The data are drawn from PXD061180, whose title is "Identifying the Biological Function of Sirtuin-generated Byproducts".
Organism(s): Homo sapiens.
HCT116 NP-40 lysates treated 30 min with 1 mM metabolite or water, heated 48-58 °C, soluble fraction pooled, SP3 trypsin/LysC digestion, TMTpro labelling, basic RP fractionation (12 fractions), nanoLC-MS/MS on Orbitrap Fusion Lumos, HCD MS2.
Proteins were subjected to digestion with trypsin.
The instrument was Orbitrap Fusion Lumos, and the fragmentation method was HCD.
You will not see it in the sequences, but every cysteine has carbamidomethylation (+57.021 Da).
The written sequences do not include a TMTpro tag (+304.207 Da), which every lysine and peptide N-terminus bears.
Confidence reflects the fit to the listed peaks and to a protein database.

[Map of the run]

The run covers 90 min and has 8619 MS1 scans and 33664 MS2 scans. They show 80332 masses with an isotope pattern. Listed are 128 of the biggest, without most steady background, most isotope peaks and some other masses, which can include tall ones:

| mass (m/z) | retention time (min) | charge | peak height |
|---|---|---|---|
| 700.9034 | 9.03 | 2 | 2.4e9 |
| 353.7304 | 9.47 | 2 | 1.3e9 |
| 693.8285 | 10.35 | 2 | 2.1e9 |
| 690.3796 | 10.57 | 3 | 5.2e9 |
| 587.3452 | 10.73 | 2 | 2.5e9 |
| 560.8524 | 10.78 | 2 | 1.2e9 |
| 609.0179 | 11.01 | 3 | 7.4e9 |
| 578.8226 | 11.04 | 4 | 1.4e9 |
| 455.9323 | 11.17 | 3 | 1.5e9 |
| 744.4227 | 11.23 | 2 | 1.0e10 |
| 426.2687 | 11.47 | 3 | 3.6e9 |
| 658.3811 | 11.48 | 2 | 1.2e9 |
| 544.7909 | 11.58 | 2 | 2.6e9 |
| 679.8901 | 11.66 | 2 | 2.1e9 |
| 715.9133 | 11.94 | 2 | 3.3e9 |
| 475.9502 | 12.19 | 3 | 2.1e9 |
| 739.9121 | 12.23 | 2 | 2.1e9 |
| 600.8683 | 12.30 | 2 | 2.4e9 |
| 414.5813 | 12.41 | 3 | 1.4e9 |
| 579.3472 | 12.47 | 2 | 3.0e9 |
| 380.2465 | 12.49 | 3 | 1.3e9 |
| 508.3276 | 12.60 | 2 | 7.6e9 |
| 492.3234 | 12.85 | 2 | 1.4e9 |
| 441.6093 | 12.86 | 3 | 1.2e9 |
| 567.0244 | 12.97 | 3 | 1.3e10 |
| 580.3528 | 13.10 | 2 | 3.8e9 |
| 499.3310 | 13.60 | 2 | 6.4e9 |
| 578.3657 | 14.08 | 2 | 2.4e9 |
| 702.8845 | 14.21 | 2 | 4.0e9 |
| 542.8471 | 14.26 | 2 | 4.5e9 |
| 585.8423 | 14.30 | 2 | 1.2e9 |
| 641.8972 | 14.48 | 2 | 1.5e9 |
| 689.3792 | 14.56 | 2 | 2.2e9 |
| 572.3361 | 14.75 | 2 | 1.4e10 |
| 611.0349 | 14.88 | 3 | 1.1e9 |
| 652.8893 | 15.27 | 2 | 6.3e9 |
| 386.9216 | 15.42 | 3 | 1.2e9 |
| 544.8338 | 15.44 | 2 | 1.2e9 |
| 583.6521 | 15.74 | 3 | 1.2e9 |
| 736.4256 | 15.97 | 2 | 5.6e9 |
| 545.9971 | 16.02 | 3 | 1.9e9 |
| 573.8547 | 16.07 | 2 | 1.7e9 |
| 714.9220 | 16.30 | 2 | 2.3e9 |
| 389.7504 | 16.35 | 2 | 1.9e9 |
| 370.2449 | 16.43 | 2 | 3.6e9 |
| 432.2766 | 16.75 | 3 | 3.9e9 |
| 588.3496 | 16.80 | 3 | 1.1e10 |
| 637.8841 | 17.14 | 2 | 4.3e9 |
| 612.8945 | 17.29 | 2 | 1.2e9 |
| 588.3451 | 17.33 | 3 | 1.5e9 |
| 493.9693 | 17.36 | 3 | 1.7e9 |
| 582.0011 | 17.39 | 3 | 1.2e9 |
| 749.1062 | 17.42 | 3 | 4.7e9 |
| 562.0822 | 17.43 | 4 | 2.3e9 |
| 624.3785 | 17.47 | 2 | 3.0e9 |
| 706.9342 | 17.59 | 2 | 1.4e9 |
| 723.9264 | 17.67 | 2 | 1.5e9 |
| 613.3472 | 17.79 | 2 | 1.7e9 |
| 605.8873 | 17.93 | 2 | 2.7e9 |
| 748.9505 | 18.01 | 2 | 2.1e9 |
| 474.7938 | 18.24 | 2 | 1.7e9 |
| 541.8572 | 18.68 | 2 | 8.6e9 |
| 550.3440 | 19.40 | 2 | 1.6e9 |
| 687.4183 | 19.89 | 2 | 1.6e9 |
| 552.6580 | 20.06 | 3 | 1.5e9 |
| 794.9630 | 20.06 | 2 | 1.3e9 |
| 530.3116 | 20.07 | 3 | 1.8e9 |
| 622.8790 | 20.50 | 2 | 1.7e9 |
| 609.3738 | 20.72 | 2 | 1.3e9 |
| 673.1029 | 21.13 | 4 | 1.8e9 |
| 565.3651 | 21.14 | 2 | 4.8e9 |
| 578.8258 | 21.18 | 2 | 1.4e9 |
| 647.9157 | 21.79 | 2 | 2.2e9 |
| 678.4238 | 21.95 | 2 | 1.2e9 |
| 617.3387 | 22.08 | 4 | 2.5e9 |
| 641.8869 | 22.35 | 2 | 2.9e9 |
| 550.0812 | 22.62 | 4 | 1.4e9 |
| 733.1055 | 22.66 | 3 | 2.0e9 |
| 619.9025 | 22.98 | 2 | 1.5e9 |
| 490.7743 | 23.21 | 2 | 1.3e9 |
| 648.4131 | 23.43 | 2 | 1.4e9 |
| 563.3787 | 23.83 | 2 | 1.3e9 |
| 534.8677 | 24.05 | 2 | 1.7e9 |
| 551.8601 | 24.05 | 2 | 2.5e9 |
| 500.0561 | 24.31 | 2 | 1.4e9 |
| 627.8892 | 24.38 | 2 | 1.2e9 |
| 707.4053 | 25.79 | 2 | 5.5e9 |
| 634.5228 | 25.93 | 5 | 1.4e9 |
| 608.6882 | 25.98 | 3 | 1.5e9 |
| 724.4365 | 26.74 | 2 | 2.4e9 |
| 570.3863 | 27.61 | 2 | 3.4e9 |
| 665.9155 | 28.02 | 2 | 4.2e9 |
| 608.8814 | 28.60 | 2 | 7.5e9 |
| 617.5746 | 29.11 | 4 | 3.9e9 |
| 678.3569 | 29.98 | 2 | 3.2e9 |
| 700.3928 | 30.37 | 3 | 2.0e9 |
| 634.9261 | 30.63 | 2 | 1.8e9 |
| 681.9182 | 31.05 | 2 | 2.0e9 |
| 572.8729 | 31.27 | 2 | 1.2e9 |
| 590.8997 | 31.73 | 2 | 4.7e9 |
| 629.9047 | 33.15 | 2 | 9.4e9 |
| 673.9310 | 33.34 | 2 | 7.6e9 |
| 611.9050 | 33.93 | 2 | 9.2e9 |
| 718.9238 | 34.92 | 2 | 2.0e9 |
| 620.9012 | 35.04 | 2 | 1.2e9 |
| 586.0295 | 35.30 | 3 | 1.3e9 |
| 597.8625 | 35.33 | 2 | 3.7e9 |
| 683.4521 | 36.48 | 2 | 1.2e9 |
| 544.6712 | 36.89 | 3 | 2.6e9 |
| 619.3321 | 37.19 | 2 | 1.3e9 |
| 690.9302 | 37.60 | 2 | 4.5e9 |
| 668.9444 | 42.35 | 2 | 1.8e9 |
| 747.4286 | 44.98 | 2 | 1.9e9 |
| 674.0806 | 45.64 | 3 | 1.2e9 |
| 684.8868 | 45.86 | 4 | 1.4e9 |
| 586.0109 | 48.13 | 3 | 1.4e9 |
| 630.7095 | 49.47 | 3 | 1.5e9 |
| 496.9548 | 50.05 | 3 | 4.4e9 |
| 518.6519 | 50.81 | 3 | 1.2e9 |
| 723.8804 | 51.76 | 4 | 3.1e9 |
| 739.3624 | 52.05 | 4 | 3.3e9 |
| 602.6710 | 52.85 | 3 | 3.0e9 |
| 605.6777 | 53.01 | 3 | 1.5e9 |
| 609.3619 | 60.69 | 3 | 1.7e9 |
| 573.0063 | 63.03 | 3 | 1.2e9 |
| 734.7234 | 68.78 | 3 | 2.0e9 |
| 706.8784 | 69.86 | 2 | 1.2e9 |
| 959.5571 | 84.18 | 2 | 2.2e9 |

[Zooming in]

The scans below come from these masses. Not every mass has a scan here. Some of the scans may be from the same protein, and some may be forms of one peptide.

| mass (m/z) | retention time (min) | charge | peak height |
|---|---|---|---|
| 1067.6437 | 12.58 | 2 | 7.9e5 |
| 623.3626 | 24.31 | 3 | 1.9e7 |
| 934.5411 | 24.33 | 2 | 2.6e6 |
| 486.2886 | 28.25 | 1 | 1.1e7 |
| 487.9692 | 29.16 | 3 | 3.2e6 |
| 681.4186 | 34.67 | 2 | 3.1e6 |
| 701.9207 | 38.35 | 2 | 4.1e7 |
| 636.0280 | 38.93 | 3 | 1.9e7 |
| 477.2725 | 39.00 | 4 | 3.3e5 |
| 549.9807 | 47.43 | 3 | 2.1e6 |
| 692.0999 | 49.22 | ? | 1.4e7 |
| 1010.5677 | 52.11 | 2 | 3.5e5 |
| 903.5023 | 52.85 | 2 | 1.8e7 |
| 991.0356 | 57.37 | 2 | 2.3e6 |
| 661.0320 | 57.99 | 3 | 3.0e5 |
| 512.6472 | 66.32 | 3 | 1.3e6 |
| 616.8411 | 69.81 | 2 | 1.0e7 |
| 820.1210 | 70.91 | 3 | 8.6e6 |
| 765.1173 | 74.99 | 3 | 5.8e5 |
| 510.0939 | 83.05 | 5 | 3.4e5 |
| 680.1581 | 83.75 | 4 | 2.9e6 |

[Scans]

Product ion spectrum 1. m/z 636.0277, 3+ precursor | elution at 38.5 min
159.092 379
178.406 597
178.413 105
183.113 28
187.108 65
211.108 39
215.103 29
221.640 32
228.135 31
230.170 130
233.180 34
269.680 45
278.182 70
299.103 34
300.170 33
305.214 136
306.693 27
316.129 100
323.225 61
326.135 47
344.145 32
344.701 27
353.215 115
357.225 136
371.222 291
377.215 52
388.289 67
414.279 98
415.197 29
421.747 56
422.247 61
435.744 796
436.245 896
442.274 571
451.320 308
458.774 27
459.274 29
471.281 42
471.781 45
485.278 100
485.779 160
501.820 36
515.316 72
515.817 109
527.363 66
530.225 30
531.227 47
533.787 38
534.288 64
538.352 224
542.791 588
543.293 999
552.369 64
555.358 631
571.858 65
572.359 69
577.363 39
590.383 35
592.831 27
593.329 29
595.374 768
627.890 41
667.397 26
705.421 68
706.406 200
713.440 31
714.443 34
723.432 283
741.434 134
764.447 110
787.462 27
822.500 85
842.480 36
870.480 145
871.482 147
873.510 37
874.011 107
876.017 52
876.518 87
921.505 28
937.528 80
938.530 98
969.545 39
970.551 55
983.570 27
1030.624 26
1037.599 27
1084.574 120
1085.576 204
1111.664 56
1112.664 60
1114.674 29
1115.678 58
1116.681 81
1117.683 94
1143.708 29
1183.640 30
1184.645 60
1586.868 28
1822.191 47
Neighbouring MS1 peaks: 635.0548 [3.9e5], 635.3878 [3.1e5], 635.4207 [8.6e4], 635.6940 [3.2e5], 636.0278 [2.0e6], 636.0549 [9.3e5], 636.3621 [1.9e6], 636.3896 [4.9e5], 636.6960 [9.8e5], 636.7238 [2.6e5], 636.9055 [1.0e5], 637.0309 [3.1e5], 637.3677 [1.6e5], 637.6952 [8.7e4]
Marked peaks: 451.320 y1+ | 538.352 y2+ | 269.680 y2++ | 595.374 y3+ | 723.432 y4+ | 822.500 y5+ | 937.528 y6+ | 442.274 b1+ | 221.640 b1++ | 555.358 b2+ | 278.182 b2++ | 741.434 b3+ | 371.222 b3++ | 870.480 b4+ | 435.744 b4++ | 969.545 b5+ | 485.278 b5++ | 1084.574 b6+ | 542.791 b6++ | 1183.640 b7+ | 577.363 y3-H2O+ | 705.421 y4-H2O+ | 706.406 y4-NH3+ | 353.215 y4-H2O++ | 533.787 b6-H2O++ | 414.279 a1+ | 527.363 a2+ | 713.440 a3+ | 842.480 a4+ | 187.108 VD-CO internal | 215.103 VD internal | 228.135 VQ internal | 300.170 LW internal | 316.129 WE internal | 326.135 EVD-H2O internal | 344.145 EVD internal | 415.197 WEV internal | 530.225 WEVD internal | 159.092 immonium W | 305.214 whole tag | 871.482 b4+ isotope
Rank 1: HLWEVDVQGSK, firm
From: Argininosuccinate lyase (ASL, P04424)

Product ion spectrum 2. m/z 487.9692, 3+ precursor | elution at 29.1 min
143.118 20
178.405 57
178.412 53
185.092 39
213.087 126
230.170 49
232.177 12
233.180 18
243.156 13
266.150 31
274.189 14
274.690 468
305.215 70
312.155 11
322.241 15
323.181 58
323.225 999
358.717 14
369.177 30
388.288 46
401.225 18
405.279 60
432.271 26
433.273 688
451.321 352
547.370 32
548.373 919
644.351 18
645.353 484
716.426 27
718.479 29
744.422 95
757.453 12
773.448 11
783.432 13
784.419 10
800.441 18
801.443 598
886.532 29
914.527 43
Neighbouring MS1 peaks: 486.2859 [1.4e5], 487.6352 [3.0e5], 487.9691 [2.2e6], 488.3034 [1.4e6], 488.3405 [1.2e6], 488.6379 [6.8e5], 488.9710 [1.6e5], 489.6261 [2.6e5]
Marked peaks: -
Rank 1: unknown

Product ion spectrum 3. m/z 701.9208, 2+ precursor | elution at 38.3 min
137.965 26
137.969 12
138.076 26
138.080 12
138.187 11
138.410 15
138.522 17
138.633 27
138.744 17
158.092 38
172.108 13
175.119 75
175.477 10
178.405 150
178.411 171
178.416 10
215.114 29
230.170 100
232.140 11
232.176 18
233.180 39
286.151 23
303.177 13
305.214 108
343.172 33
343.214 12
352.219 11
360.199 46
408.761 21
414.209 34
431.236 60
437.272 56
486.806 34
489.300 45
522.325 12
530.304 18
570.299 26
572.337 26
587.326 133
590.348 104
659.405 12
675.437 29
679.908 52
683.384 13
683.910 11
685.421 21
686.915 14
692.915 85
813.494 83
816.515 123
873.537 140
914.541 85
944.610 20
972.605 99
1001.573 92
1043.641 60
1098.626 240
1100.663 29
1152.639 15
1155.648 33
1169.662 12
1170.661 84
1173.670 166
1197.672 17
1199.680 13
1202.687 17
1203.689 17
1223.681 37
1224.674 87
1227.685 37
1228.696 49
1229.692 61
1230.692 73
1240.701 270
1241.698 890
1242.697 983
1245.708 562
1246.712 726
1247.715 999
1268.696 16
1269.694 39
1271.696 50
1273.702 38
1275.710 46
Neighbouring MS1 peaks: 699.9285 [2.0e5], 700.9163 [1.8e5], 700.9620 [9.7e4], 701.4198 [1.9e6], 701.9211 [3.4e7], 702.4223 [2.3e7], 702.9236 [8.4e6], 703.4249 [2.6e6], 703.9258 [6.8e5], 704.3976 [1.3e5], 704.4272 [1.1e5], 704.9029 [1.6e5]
Marked peaks: 175.119 y1+ | 232.140 y2+ | 303.177 y3+ | 360.199 y4+ | 431.236 y5+ | 530.304 y6+ | 587.326 y7+ | 813.494 y9+ | 914.541 y10+ | 1001.573 y11+ | 489.300 b2+ | 590.348 b3+ | 816.515 b5+ | 873.537 b6+ | 972.605 b7+ | 1043.641 b8+ | 1100.663 b9+ | 158.092 y1-NH3+ | 215.114 y2-NH3+ | 286.151 y3-NH3+ | 343.172 y4-NH3+ | 414.209 y5-NH3+ | 570.299 y7-NH3+ | 683.384 y8-NH3+ | 572.337 b3-H2O+ | 685.421 b4-H2O+ | 944.610 a7+ | 692.915 parent-H2O++ | 305.214 whole tag
Rank 1: PSTIIGVAGAGR, firm
From: NAD-dependent malic enzyme, mitochondrial (ME2, P23368)

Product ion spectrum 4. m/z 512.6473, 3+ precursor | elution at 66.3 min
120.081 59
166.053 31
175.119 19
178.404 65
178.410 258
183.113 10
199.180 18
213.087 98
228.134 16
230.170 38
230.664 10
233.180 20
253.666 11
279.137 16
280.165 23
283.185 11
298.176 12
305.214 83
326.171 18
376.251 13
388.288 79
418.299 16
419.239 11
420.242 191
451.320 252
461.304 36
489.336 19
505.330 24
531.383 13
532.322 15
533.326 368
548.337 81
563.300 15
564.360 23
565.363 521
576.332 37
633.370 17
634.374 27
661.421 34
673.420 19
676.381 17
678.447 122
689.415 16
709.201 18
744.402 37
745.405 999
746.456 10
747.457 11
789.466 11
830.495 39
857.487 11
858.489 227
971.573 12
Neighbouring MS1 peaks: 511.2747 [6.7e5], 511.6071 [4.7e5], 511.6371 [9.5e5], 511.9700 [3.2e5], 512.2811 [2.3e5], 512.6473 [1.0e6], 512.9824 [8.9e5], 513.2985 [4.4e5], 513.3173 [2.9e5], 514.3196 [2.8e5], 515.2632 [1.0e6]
Marked peaks: 451.320 y1+ | 565.363 y2+ | 283.185 y2++ | 678.447 y3+ | 420.242 b1+ | 533.326 b2+ | 745.405 b4+ | 858.489 b5+ | 971.573 b6+ | 548.337 y2-NH3+ | 661.421 y3-NH3+ | 505.330 a2+ | 830.495 a5+ | 213.087 PD internal | 228.134 LN internal | 326.171 LPD internal | 305.214 whole tag
Rank 1: DLPDILNK, firm
From: Ral GTPase-activating protein subunit alpha-1 (RALGAPA1, Q6GYQ0)

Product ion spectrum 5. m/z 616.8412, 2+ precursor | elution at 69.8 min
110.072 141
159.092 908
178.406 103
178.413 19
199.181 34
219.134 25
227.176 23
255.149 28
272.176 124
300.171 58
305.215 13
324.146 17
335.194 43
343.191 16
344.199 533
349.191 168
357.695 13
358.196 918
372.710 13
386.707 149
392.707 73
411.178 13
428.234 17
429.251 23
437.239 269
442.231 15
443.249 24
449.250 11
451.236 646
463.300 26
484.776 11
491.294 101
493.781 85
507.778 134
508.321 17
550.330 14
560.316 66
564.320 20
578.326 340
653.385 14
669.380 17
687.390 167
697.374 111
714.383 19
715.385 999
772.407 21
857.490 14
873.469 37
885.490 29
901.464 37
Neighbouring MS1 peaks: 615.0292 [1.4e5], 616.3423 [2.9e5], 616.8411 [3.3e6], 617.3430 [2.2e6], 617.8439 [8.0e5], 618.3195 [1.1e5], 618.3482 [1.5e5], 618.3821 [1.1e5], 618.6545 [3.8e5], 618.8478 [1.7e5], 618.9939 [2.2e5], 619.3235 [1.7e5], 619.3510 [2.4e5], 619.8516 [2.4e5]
Marked peaks: 219.134 y2+ | 491.294 b1+ | 578.326 b2+ | 715.385 b3+ | 901.464 b4+ | 451.236 b4++ | 507.778 b5++ | 564.320 b6++ | 560.316 b2-H2O+ | 697.374 b3-H2O+ | 442.231 b4-H2O++ | 463.300 a1+ | 550.330 a2+ | 687.390 a3+ | 873.469 a4+ | 199.181 IL-CO internal | 227.176 IL internal | 272.176 WI-CO internal | 300.171 WI internal | 324.146 HW internal | 411.178 SHW internal | 110.072 immonium H | 159.092 immonium W | 305.215 whole tag
Rank 1: WSHWILS, firm
From: Argininosuccinate lyase (ASL, P04424)

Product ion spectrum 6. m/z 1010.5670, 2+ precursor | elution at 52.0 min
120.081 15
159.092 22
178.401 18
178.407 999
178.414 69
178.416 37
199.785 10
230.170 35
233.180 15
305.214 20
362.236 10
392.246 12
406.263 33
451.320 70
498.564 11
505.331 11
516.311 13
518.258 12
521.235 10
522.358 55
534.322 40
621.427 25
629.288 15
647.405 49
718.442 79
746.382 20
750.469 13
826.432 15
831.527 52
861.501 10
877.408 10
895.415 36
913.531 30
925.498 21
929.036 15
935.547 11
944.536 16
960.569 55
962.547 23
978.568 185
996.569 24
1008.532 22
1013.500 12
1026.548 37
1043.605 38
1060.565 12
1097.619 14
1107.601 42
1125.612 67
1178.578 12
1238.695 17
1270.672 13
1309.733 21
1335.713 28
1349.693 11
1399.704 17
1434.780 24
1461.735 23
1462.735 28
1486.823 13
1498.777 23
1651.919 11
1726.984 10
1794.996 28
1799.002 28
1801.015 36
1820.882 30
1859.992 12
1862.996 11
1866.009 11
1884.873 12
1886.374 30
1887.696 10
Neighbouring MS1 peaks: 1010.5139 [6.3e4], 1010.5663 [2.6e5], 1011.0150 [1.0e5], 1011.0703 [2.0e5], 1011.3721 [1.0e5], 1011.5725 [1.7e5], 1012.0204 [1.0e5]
Marked peaks: 451.320 y1+ | 522.358 y2+ | 621.427 y3+ | 750.469 y4+ | 913.531 y5+ | 1060.565 y6+ | 1486.823 y10+ | 406.263 b1+ | 534.322 b2+ | 647.405 b3+ | 718.442 b4+ | 831.527 b5+ | 960.569 b6+ | 1107.601 b7+ | 1270.672 b8+ | 1399.704 b9+ | 1498.777 b10+ | 505.331 y2-NH3+ | 996.569 y6-CH4SO+ | 1125.612 y7-CH4SO+ | 1238.695 y8-CH4SO+ | 1309.733 y9-CH4SO+ | 516.311 b2-H2O+ | 1043.605 b7-CH4SO+ | 1335.713 b9-CH4SO+ | 1434.780 b10-CH4SO+ | 978.568 parent-CH4SO++ | 305.214 whole tag
Rank 1: TQLALEM(ox)YEVAK, firm
From: RB1-inducible coiled-coil protein 1 (RB1CC1, Q8TDY2)

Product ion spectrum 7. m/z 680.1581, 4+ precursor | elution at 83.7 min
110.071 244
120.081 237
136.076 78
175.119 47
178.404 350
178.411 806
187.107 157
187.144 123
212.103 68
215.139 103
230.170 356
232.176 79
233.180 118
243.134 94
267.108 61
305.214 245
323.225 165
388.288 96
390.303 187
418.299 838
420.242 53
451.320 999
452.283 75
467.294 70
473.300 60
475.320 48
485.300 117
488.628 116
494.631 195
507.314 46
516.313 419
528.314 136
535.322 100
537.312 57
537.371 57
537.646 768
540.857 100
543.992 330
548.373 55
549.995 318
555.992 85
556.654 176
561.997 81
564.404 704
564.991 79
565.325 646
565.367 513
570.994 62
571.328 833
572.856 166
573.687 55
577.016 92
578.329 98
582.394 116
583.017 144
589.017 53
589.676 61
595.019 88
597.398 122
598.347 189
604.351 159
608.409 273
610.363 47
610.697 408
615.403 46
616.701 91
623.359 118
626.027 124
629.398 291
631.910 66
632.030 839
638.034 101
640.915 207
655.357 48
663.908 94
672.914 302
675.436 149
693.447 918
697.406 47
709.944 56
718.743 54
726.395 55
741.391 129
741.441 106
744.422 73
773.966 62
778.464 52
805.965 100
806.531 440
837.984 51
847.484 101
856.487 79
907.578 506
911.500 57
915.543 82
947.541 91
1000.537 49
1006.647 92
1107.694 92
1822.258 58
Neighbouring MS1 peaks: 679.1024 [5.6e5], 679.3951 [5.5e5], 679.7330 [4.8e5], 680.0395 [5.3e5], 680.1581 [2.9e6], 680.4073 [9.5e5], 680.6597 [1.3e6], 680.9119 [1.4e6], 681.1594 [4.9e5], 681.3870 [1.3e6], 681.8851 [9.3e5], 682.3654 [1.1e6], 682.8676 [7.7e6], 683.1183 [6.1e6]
Marked peaks: 451.320 y1+ | 564.404 y2+ | 693.447 y3+ | 806.531 y4+ | 907.578 y5+ | 1006.647 y6+ | 1107.694 y7+ | 452.283 b1+ | 565.367 b2+ | 572.856 b4++ | 629.398 b5++ | 672.914 b6++ | 741.441 b7++ | 494.631 b7+++ | 805.965 b8++ | 537.646 b8+++ | 856.487 b9++ | 571.328 b9+++ | 604.351 b10+++ | 638.034 b11+++ | 718.743 b13+++ | 675.436 y3-H2O+ | 610.363 y8-NH3++ | 663.908 b6-H2O++ | 847.484 b9-H2O++ | 947.541 b11-H2O++ | 537.371 a2+ | 187.144 TI-CO internal | 215.139 TI internal | 243.134 IE internal | 267.108 HE internal | 110.071 immonium H | 120.081 immonium F | 305.214 whole tag
Rank 1: FLM(ox)KLSHETVTIELK, firm
From: Small nuclear ribonucleoprotein Sm D1 (SNRPD1, P62314)

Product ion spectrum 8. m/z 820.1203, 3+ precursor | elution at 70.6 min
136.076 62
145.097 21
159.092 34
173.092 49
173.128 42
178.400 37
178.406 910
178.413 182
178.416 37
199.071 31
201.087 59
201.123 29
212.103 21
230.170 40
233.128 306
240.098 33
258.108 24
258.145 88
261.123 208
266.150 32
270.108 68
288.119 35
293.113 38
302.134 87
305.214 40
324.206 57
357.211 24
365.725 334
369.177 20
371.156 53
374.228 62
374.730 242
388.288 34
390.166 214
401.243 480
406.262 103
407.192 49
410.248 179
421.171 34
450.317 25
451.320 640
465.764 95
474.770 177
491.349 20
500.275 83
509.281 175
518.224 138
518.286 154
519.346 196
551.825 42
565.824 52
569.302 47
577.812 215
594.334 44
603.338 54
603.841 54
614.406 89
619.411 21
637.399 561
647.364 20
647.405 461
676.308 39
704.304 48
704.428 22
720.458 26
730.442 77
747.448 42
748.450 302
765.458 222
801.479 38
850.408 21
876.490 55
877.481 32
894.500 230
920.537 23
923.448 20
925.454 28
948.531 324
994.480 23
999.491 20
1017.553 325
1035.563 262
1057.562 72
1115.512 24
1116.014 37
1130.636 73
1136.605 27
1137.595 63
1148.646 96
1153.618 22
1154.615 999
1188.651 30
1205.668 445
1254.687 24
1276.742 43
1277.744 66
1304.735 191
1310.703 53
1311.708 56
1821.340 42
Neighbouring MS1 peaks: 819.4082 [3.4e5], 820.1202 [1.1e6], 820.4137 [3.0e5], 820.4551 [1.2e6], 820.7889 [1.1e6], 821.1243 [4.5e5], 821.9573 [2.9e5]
Marked peaks: 451.320 y1+ | 637.399 y2+ | 765.458 y3+ | 894.500 y4+ | 1057.562 y5+ | 1154.615 y6+ | 577.812 y6++ | 1310.703 y8+ | 406.262 b1+ | 519.346 b2+ | 647.405 b3+ | 748.450 b4+ | 948.531 b6+ | 1035.563 b7+ | 1148.646 b8+ | 1205.668 b9+ | 1304.735 b10+ | 747.448 y3-H2O+ | 876.490 y4-H2O+ | 877.481 y4-NH3+ | 1136.605 y6-H2O+ | 1137.595 y6-NH3+ | 569.302 y6-NH3++ | 730.442 b4-H2O+ | 801.479 b5-H2O+ | 1017.553 b7-H2O+ | 1130.636 b8-H2O+ | 1188.651 b9-NH3+ | 491.349 a2+ | 619.411 a3+ | 720.458 a4+ | 920.537 a6+ | 1276.742 a10+ | 145.097 TA-CO internal | 173.092 TA internal | 173.128 SL-CO internal | 201.087 AE internal | 201.123 SL internal | 233.128 PY-CO internal | 240.098 EQ-H2O internal | 258.108 EQ internal | 258.145 SLG internal | 261.123 PY internal | 270.108 AES-H2O internal | 288.119 AES internal | 293.113 YE internal | 302.134 TAE internal | 357.211 SLGV internal | 390.166 PYE internal | 421.171 YEQ internal | 518.224 PYEQ internal | 704.304 PYEQW internal | 136.076 immonium Y | 159.092 immonium W | 305.214 whole tag | 1277.744 a10+ isotope | 1311.708 y8+ isotope
Rank 1: TIQTAESLGVPYEQWK, firm
From: 6-phosphofructo-2-kinase/fructose-2,6-bisphosphatase 2 (PFKFB2, O60825)

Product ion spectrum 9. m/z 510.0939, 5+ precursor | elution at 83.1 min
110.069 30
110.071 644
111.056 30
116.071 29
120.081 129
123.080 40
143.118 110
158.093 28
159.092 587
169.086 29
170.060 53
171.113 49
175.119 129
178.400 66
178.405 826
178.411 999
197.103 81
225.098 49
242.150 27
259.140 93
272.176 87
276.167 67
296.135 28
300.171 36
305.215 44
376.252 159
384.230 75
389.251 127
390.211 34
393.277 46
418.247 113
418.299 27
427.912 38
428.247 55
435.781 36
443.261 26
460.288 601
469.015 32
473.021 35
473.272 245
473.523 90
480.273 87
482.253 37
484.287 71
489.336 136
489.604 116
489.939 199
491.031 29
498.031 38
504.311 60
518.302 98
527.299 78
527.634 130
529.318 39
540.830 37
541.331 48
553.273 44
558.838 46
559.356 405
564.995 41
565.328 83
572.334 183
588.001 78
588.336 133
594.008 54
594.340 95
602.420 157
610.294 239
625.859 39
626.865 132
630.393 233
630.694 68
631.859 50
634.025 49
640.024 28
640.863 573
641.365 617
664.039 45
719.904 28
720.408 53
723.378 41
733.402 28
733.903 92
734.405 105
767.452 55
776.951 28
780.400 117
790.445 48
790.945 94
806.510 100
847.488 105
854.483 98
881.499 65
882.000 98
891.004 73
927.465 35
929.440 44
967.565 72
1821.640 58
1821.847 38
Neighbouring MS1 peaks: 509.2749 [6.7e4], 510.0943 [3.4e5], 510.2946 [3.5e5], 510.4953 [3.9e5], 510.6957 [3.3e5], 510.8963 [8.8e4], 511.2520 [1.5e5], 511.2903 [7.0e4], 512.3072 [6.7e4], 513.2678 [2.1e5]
Marked peaks: 175.119 y1+ | 276.167 y2+ | 389.251 y3+ | 460.288 y4+ | 559.356 y5+ | 630.393 y6+ | 767.452 y7+ | 384.230 y7++ | 854.483 y8+ | 967.565 y9+ | 484.287 y9++ | 540.830 y10++ | 376.252 b1+ | 504.311 b2+ | 435.781 b5++ | 572.334 b7++ | 640.863 b8++ | 733.903 b9++ | 489.604 b9+++ | 790.445 b10++ | 527.299 b10+++ | 564.995 b11+++ | 594.008 b12+++ | 158.093 y1-NH3+ | 259.140 y2-NH3+ | 443.261 y4-NH3+ | 631.859 b8-H2O++ | 881.499 b12-H2O++ | 143.118 AV-CO internal | 171.113 AV internal | 197.103 SH-CO internal | 225.098 SH internal | 242.150 AVA internal | 272.176 WI-CO internal | 296.135 SHA internal | 300.171 WI internal | 110.071 immonium H | 159.092 immonium W | 305.215 whole tag | 489.939 b9+++ isotope | 527.634 b10+++ isotope | 541.331 y10++ isotope | 565.328 b11+++ isotope | 594.340 b12+++ isotope | 641.365 b8++ isotope | 734.405 b9++ isotope | 882.000 b12-H2O++ isotope
Rank 1: AQPIRWSHWILSHAVALTR, firm
From: Argininosuccinate lyase (ASL, P04424)

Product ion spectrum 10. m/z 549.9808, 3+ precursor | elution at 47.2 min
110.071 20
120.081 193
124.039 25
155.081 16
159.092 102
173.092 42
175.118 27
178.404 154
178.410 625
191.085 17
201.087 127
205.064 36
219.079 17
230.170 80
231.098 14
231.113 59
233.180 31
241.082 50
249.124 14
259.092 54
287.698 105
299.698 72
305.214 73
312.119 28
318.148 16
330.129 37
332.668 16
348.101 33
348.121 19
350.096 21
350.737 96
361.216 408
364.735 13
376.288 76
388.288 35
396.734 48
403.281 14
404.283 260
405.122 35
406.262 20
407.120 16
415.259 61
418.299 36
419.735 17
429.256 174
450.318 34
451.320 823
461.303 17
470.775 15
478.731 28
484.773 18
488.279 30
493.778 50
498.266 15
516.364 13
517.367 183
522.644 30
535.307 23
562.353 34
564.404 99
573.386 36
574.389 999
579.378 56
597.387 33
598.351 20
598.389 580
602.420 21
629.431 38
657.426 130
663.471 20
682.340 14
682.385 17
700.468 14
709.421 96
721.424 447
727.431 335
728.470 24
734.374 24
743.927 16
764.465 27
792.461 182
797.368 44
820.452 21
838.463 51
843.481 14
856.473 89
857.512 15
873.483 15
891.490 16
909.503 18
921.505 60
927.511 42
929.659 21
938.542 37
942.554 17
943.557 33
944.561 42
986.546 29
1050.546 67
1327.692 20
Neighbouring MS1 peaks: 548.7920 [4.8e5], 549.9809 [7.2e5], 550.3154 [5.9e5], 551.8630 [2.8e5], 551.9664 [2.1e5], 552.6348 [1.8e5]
Marked peaks: 451.320 y1+ | 598.389 y2+ | 299.698 y2++ | 727.431 y3+ | 856.473 y4+ | 927.511 y5+ | 404.283 b1+ | 517.367 b2+ | 574.389 b3+ | 721.424 b4+ | 792.461 b5+ | 921.505 b6+ | 1050.546 b7+ | 709.421 y3-H2O+ | 838.463 y4-H2O+ | 419.735 y4-H2O++ | 909.503 y5-H2O+ | 657.426 b4-CH4SO+ | 986.546 b7-CH4SO+ | 376.288 a1+ | 764.465 a5+ | 173.092 AE-CO internal | 191.085 M(ox)A-CO internal | 201.087 AE internal | 205.064 GM(ox) internal | 219.079 M(ox)A internal | 231.098 EE-CO internal | 241.082 EE-H2O internal | 259.092 EE internal | 312.119 AEE-H2O internal | 318.148 LGM(ox) internal | 330.129 AEE internal | 348.121 M(ox)AE internal | 120.081 immonium F | 305.214 whole tag
Rank 1: VLGM(ox)AEEFK, firm
From: Hydroxysteroid dehydrogenase-like protein 2 (HSDL2, Q6YN16)

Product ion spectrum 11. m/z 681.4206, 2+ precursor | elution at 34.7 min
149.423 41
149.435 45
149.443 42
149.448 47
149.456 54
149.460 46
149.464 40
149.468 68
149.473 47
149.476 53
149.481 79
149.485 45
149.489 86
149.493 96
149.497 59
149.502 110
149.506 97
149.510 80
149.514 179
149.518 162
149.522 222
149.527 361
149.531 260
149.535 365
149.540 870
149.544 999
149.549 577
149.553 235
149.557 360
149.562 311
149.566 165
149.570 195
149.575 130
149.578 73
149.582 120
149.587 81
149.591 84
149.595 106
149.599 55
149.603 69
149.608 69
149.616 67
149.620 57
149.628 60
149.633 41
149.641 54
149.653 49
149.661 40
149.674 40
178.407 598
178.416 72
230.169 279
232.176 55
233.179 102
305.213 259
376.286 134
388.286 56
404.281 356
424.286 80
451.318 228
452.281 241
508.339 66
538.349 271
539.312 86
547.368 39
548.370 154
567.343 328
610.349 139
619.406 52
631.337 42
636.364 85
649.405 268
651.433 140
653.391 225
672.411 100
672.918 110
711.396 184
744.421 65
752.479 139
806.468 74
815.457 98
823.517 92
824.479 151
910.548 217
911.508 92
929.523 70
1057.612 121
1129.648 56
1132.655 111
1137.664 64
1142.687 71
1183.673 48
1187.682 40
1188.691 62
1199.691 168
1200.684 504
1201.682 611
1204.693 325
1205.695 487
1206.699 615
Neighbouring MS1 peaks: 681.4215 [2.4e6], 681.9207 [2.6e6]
Marked peaks: 451.318 y1+ | 538.349 y2+ | 651.433 y3+ | 752.479 y4+ | 823.517 y5+ | 910.548 y6+ | 452.281 b1+ | 539.312 b2+ | 610.349 b3+ | 711.396 b4+ | 824.479 b5+ | 911.508 b6+ | 806.468 b5-H2O+ | 424.286 a1+ | 672.411 parent-H2O++ | 305.213 whole tag | 672.918 parent-H2O++ isotope
Rank 1: FSATLSK, good
From: ATP-dependent RNA helicase DDX39A (DDX39A, O00148) (or a close relative)

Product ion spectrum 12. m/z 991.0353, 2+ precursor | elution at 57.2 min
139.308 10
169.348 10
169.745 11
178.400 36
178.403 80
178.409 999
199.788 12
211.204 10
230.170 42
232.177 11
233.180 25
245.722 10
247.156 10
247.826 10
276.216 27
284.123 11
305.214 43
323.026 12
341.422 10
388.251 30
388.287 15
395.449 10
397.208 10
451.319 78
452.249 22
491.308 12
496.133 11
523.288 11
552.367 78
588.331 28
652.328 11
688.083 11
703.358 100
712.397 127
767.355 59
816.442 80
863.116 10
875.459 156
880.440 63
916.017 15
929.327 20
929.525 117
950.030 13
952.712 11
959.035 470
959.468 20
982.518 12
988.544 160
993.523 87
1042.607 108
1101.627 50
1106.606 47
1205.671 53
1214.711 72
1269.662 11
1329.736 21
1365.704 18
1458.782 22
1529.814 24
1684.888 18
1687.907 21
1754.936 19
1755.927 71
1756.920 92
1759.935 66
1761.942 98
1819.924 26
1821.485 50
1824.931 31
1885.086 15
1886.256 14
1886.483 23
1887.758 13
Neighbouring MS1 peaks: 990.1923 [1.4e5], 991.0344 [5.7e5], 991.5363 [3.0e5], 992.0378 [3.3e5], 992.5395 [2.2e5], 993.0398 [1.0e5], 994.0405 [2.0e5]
Marked peaks: 451.319 y1+ | 552.367 y2+ | 712.397 y3+ | 875.459 y4+ | 988.544 y5+ | 1101.627 y6+ | 1214.711 y7+ | 1329.736 y8+ | 1458.782 y9+ | 1529.814 y10+ | 452.249 b1+ | 523.288 b2+ | 652.328 b3+ | 767.355 b4+ | 880.440 b5+ | 993.523 b6+ | 1106.606 b7+ | 1269.662 b8+ | 588.331 b3-CH4SO+ | 703.358 b4-CH4SO+ | 816.442 b5-CH4SO+ | 929.525 b6-CH4SO+ | 1042.607 b7-CH4SO+ | 1205.671 b8-CH4SO+ | 1365.704 b9-CH4SO+ | 959.035 parent-CH4SO++ | 982.518 parent-NH3++ | 305.214 whole tag
Rank 1: M(ox)AEDLILYCTK, firm
From: Argininosuccinate lyase (ASL, P04424)

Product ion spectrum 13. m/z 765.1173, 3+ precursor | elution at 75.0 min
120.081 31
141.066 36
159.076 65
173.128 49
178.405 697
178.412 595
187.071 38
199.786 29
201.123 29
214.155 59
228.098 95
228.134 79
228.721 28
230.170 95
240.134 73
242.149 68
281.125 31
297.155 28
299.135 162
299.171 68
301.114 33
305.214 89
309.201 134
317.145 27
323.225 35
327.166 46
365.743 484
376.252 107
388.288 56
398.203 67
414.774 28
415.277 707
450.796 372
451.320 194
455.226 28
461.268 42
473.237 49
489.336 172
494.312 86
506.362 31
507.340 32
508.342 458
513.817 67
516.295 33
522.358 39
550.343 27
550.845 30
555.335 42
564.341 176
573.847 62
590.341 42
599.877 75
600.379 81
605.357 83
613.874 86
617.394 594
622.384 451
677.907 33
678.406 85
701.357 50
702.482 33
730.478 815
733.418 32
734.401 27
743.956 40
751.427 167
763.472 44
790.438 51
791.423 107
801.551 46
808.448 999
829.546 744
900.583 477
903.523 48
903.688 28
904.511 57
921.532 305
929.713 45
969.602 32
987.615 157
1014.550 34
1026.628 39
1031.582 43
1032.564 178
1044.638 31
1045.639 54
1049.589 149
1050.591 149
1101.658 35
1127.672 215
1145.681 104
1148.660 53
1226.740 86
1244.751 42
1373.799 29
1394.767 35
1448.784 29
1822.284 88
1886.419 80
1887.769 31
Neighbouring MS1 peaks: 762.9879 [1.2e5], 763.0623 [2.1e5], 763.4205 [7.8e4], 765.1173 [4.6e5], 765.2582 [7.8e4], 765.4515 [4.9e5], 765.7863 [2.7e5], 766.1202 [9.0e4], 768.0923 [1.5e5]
Marked peaks: 451.320 y1+ | 508.342 y2+ | 622.384 y3+ | 751.427 y4+ | 808.448 y5+ | 921.532 y6+ | 461.268 y6++ | 1049.589 y7+ | 1148.660 y8+ | 376.252 b1+ | 489.336 b2+ | 617.394 b3+ | 730.478 b4+ | 829.546 b5+ | 900.583 b6+ | 987.615 b7+ | 1044.638 b8+ | 1145.681 b9+ | 1244.751 b10+ | 605.357 y3-NH3+ | 733.418 y4-H2O+ | 734.401 y4-NH3+ | 790.438 y5-H2O+ | 791.423 y5-NH3+ | 903.523 y6-H2O+ | 904.511 y6-NH3+ | 1031.582 y7-H2O+ | 1032.564 y7-NH3+ | 516.295 y7-H2O++ | 969.602 b7-H2O+ | 1026.628 b8-H2O+ | 1127.672 b9-H2O+ | 1226.740 b10-H2O+ | 702.482 a4+ | 801.551 a5+ | 141.066 AS-H2O internal | 159.076 AS internal | 173.128 TV-CO internal | 187.071 GE internal | 201.123 TV internal | 214.155 LQ-CO internal | 228.134 VQ internal | 242.149 LQ internal | 299.171 QLG internal | 301.114 GEN internal | 317.145 ASGT internal | 305.214 whole tag | 1050.591 y7+ isotope
Rank 1: ALQLVASGTVQLGENGK, firm
From: Trifunctional purine biosynthetic protein adenosine-3 (GART, P22102)

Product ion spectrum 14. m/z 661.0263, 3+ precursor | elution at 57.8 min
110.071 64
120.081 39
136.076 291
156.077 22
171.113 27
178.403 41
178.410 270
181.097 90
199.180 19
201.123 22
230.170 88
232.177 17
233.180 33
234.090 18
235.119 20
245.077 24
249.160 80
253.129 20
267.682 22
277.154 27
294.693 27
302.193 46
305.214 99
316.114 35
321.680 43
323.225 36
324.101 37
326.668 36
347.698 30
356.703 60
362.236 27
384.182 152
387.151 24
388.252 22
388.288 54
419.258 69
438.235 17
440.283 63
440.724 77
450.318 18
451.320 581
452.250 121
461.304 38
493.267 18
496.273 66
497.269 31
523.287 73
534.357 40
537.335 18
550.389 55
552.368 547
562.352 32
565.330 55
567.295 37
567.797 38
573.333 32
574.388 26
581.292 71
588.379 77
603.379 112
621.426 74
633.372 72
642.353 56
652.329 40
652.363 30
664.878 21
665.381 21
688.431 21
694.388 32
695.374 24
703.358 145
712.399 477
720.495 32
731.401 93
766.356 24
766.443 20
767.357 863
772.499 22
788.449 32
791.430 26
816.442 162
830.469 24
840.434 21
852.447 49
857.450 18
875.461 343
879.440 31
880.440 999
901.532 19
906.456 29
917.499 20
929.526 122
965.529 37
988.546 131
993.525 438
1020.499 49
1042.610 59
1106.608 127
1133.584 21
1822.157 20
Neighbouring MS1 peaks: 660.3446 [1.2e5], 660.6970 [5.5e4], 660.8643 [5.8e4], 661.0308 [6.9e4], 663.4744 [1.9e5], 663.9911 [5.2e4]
Same neutral mass as scan 12, in a different charge state. Recurring here: that scan's b5+, b6+, b7+, y1+, y2+, y3+, y4+ and y5+.
Marked peaks: 451.320 y1+ | 552.368 y2+ | 712.399 y3+ | 356.703 y3++ | 875.461 y4+ | 438.235 y4++ | 988.546 y5+ | 452.250 b1+ | 523.287 b2+ | 652.329 b3+ | 767.357 b4+ | 880.440 b5+ | 993.525 b6+ | 1106.608 b7+ | 534.357 y2-H2O+ | 267.682 y2-H2O++ | 694.388 y3-H2O+ | 695.374 y3-NH3+ | 347.698 y3-H2O++ | 857.450 y4-H2O+ | 703.358 b4-CH4SO+ | 816.442 b5-CH4SO+ | 929.526 b6-CH4SO+ | 1042.610 b7-CH4SO+ | 852.447 a5+ | 965.529 a6+ | 245.077 ED internal | 249.160 LY-CO internal | 277.154 LY internal | 316.114 AED internal | 324.101 YC internal | 136.076 immonium Y | 305.214 whole tag
Rank 1: M(ox)AEDLILYCTK, firm
From: Argininosuccinate lyase (ASL, P04424)

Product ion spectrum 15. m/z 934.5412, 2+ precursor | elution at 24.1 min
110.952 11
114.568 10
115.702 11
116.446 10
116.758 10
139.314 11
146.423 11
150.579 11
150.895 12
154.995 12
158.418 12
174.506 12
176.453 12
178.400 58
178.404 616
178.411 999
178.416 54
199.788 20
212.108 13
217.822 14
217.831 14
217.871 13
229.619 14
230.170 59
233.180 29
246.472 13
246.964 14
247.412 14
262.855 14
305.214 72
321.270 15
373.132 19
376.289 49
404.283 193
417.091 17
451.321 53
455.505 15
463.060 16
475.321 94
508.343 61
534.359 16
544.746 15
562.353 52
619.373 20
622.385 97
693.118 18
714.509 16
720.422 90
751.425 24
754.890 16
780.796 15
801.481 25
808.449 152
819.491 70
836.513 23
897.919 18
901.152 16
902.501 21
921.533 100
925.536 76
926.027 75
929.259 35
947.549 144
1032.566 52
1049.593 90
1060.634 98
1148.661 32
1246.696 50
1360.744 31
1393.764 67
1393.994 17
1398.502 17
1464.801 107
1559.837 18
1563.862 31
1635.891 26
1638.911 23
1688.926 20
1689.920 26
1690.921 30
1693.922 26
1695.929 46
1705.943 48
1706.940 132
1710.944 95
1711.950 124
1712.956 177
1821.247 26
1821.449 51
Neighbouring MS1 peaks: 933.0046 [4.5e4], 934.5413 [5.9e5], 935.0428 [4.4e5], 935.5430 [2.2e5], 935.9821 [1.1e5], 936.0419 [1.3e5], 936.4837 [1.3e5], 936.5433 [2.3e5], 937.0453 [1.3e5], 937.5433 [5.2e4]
Compared with scan 13, the neutral mass is about 425.26 Da lighter. Recurring here: scan 13's y1+, y2+, y3+, y4+, y5+, y6+, y7+ and y8+. Moved by the same mass: scan 13's b5+ to 404.283 (b1+ here), b6+ to 475.321 (b2+ here), b7+ to 562.353 (b3+ here), b8+ to 619.373 (b4+ here), b9+ to 720.422 (b5+ here).
Marked peaks: 451.321 y1+ | 508.343 y2+ | 622.385 y3+ | 751.425 y4+ | 808.449 y5+ | 921.533 y6+ | 1049.593 y7+ | 1148.661 y8+ | 1393.764 y11+ | 1464.801 y12+ | 404.283 b1+ | 475.321 b2+ | 562.353 b3+ | 619.373 b4+ | 720.422 b5+ | 819.491 b6+ | 947.549 b7+ | 1060.634 b8+ | 1246.696 b10+ | 1360.744 b11+ | 1032.566 y7-NH3+ | 801.481 b6-H2O+ | 376.289 a1+ | 534.359 a3+ | 925.536 parent-H2O++ | 926.027 parent-NH3++ | 305.214 whole tag
Rank 1: VASGTVQLGENGK, firm
From: Trifunctional purine biosynthetic protein adenosine-3 (GART, P22102)

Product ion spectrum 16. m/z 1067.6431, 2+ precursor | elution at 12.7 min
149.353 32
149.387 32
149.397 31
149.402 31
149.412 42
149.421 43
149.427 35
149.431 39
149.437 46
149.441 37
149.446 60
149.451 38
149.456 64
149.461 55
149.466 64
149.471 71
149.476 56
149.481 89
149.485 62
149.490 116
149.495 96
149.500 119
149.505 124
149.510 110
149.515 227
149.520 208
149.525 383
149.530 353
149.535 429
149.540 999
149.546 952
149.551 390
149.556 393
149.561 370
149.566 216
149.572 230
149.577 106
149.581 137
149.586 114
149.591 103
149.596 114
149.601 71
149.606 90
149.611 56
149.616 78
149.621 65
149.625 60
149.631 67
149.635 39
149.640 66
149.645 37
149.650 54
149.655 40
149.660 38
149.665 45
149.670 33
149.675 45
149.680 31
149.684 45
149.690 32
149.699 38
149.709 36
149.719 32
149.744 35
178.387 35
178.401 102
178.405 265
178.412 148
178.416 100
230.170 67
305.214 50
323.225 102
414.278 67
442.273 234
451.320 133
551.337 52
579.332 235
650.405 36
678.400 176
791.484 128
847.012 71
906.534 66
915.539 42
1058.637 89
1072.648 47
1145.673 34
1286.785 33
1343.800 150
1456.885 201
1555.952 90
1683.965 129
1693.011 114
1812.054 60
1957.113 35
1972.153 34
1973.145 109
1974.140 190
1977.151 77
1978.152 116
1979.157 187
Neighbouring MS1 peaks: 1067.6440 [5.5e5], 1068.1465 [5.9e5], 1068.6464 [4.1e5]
Marked peaks: -
Rank 1: no reliable match

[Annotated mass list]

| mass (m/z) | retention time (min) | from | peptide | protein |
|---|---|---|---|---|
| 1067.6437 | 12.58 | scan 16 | not assigned | - |
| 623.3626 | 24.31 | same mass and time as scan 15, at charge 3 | VASGTVQLGENGK | GART |
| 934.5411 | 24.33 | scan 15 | VASGTVQLGENGK | GART |
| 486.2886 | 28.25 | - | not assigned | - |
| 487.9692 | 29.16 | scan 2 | not assigned | - |
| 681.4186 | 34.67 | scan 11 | FSATLSK | DDX39A (or a close relative) |
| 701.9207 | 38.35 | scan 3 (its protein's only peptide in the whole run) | PSTIIGVAGAGR | ME2 (rests on one peptide) |
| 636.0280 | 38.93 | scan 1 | HLWEVDVQGSK | ASL |
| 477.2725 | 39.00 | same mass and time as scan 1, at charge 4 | HLWEVDVQGSK | ASL |
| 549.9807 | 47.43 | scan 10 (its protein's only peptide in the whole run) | VLGM(ox)AEEFK | HSDL2 (rests on one peptide) |
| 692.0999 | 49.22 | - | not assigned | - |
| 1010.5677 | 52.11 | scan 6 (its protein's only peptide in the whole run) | TQLALEM(ox)YEVAK | RB1CC1 (rests on one peptide) |
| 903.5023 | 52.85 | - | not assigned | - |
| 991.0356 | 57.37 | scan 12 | M(ox)AEDLILYCTK | ASL |
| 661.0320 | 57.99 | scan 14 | M(ox)AEDLILYCTK | ASL |
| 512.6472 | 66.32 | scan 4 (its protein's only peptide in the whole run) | DLPDILNK | RALGAPA1 (rests on one peptide) |
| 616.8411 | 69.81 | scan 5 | WSHWILS | ASL |
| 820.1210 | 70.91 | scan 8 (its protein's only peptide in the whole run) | TIQTAESLGVPYEQWK | PFKFB2 (rests on one peptide) |
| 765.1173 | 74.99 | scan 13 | ALQLVASGTVQLGENGK | GART |
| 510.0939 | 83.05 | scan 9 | AQPIRWSHWILSHAVALTR | ASL |
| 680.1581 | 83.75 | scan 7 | FLM(ox)KLSHETVTIELK | SNRPD1 |

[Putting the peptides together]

- Scans 1, 5, 9, 12 and 14: 4 peptides of Argininosuccinate lyase (ASL, P04424). These scans cover residues 33-43, 164-182 and 256-266 of its 464 residues.
- Scans 13 and 15: 2 peptides of Trifunctional purine biosynthetic protein adenosine-3 (GART, P22102). These scans cover residues 987-1003 of its 1010 residues.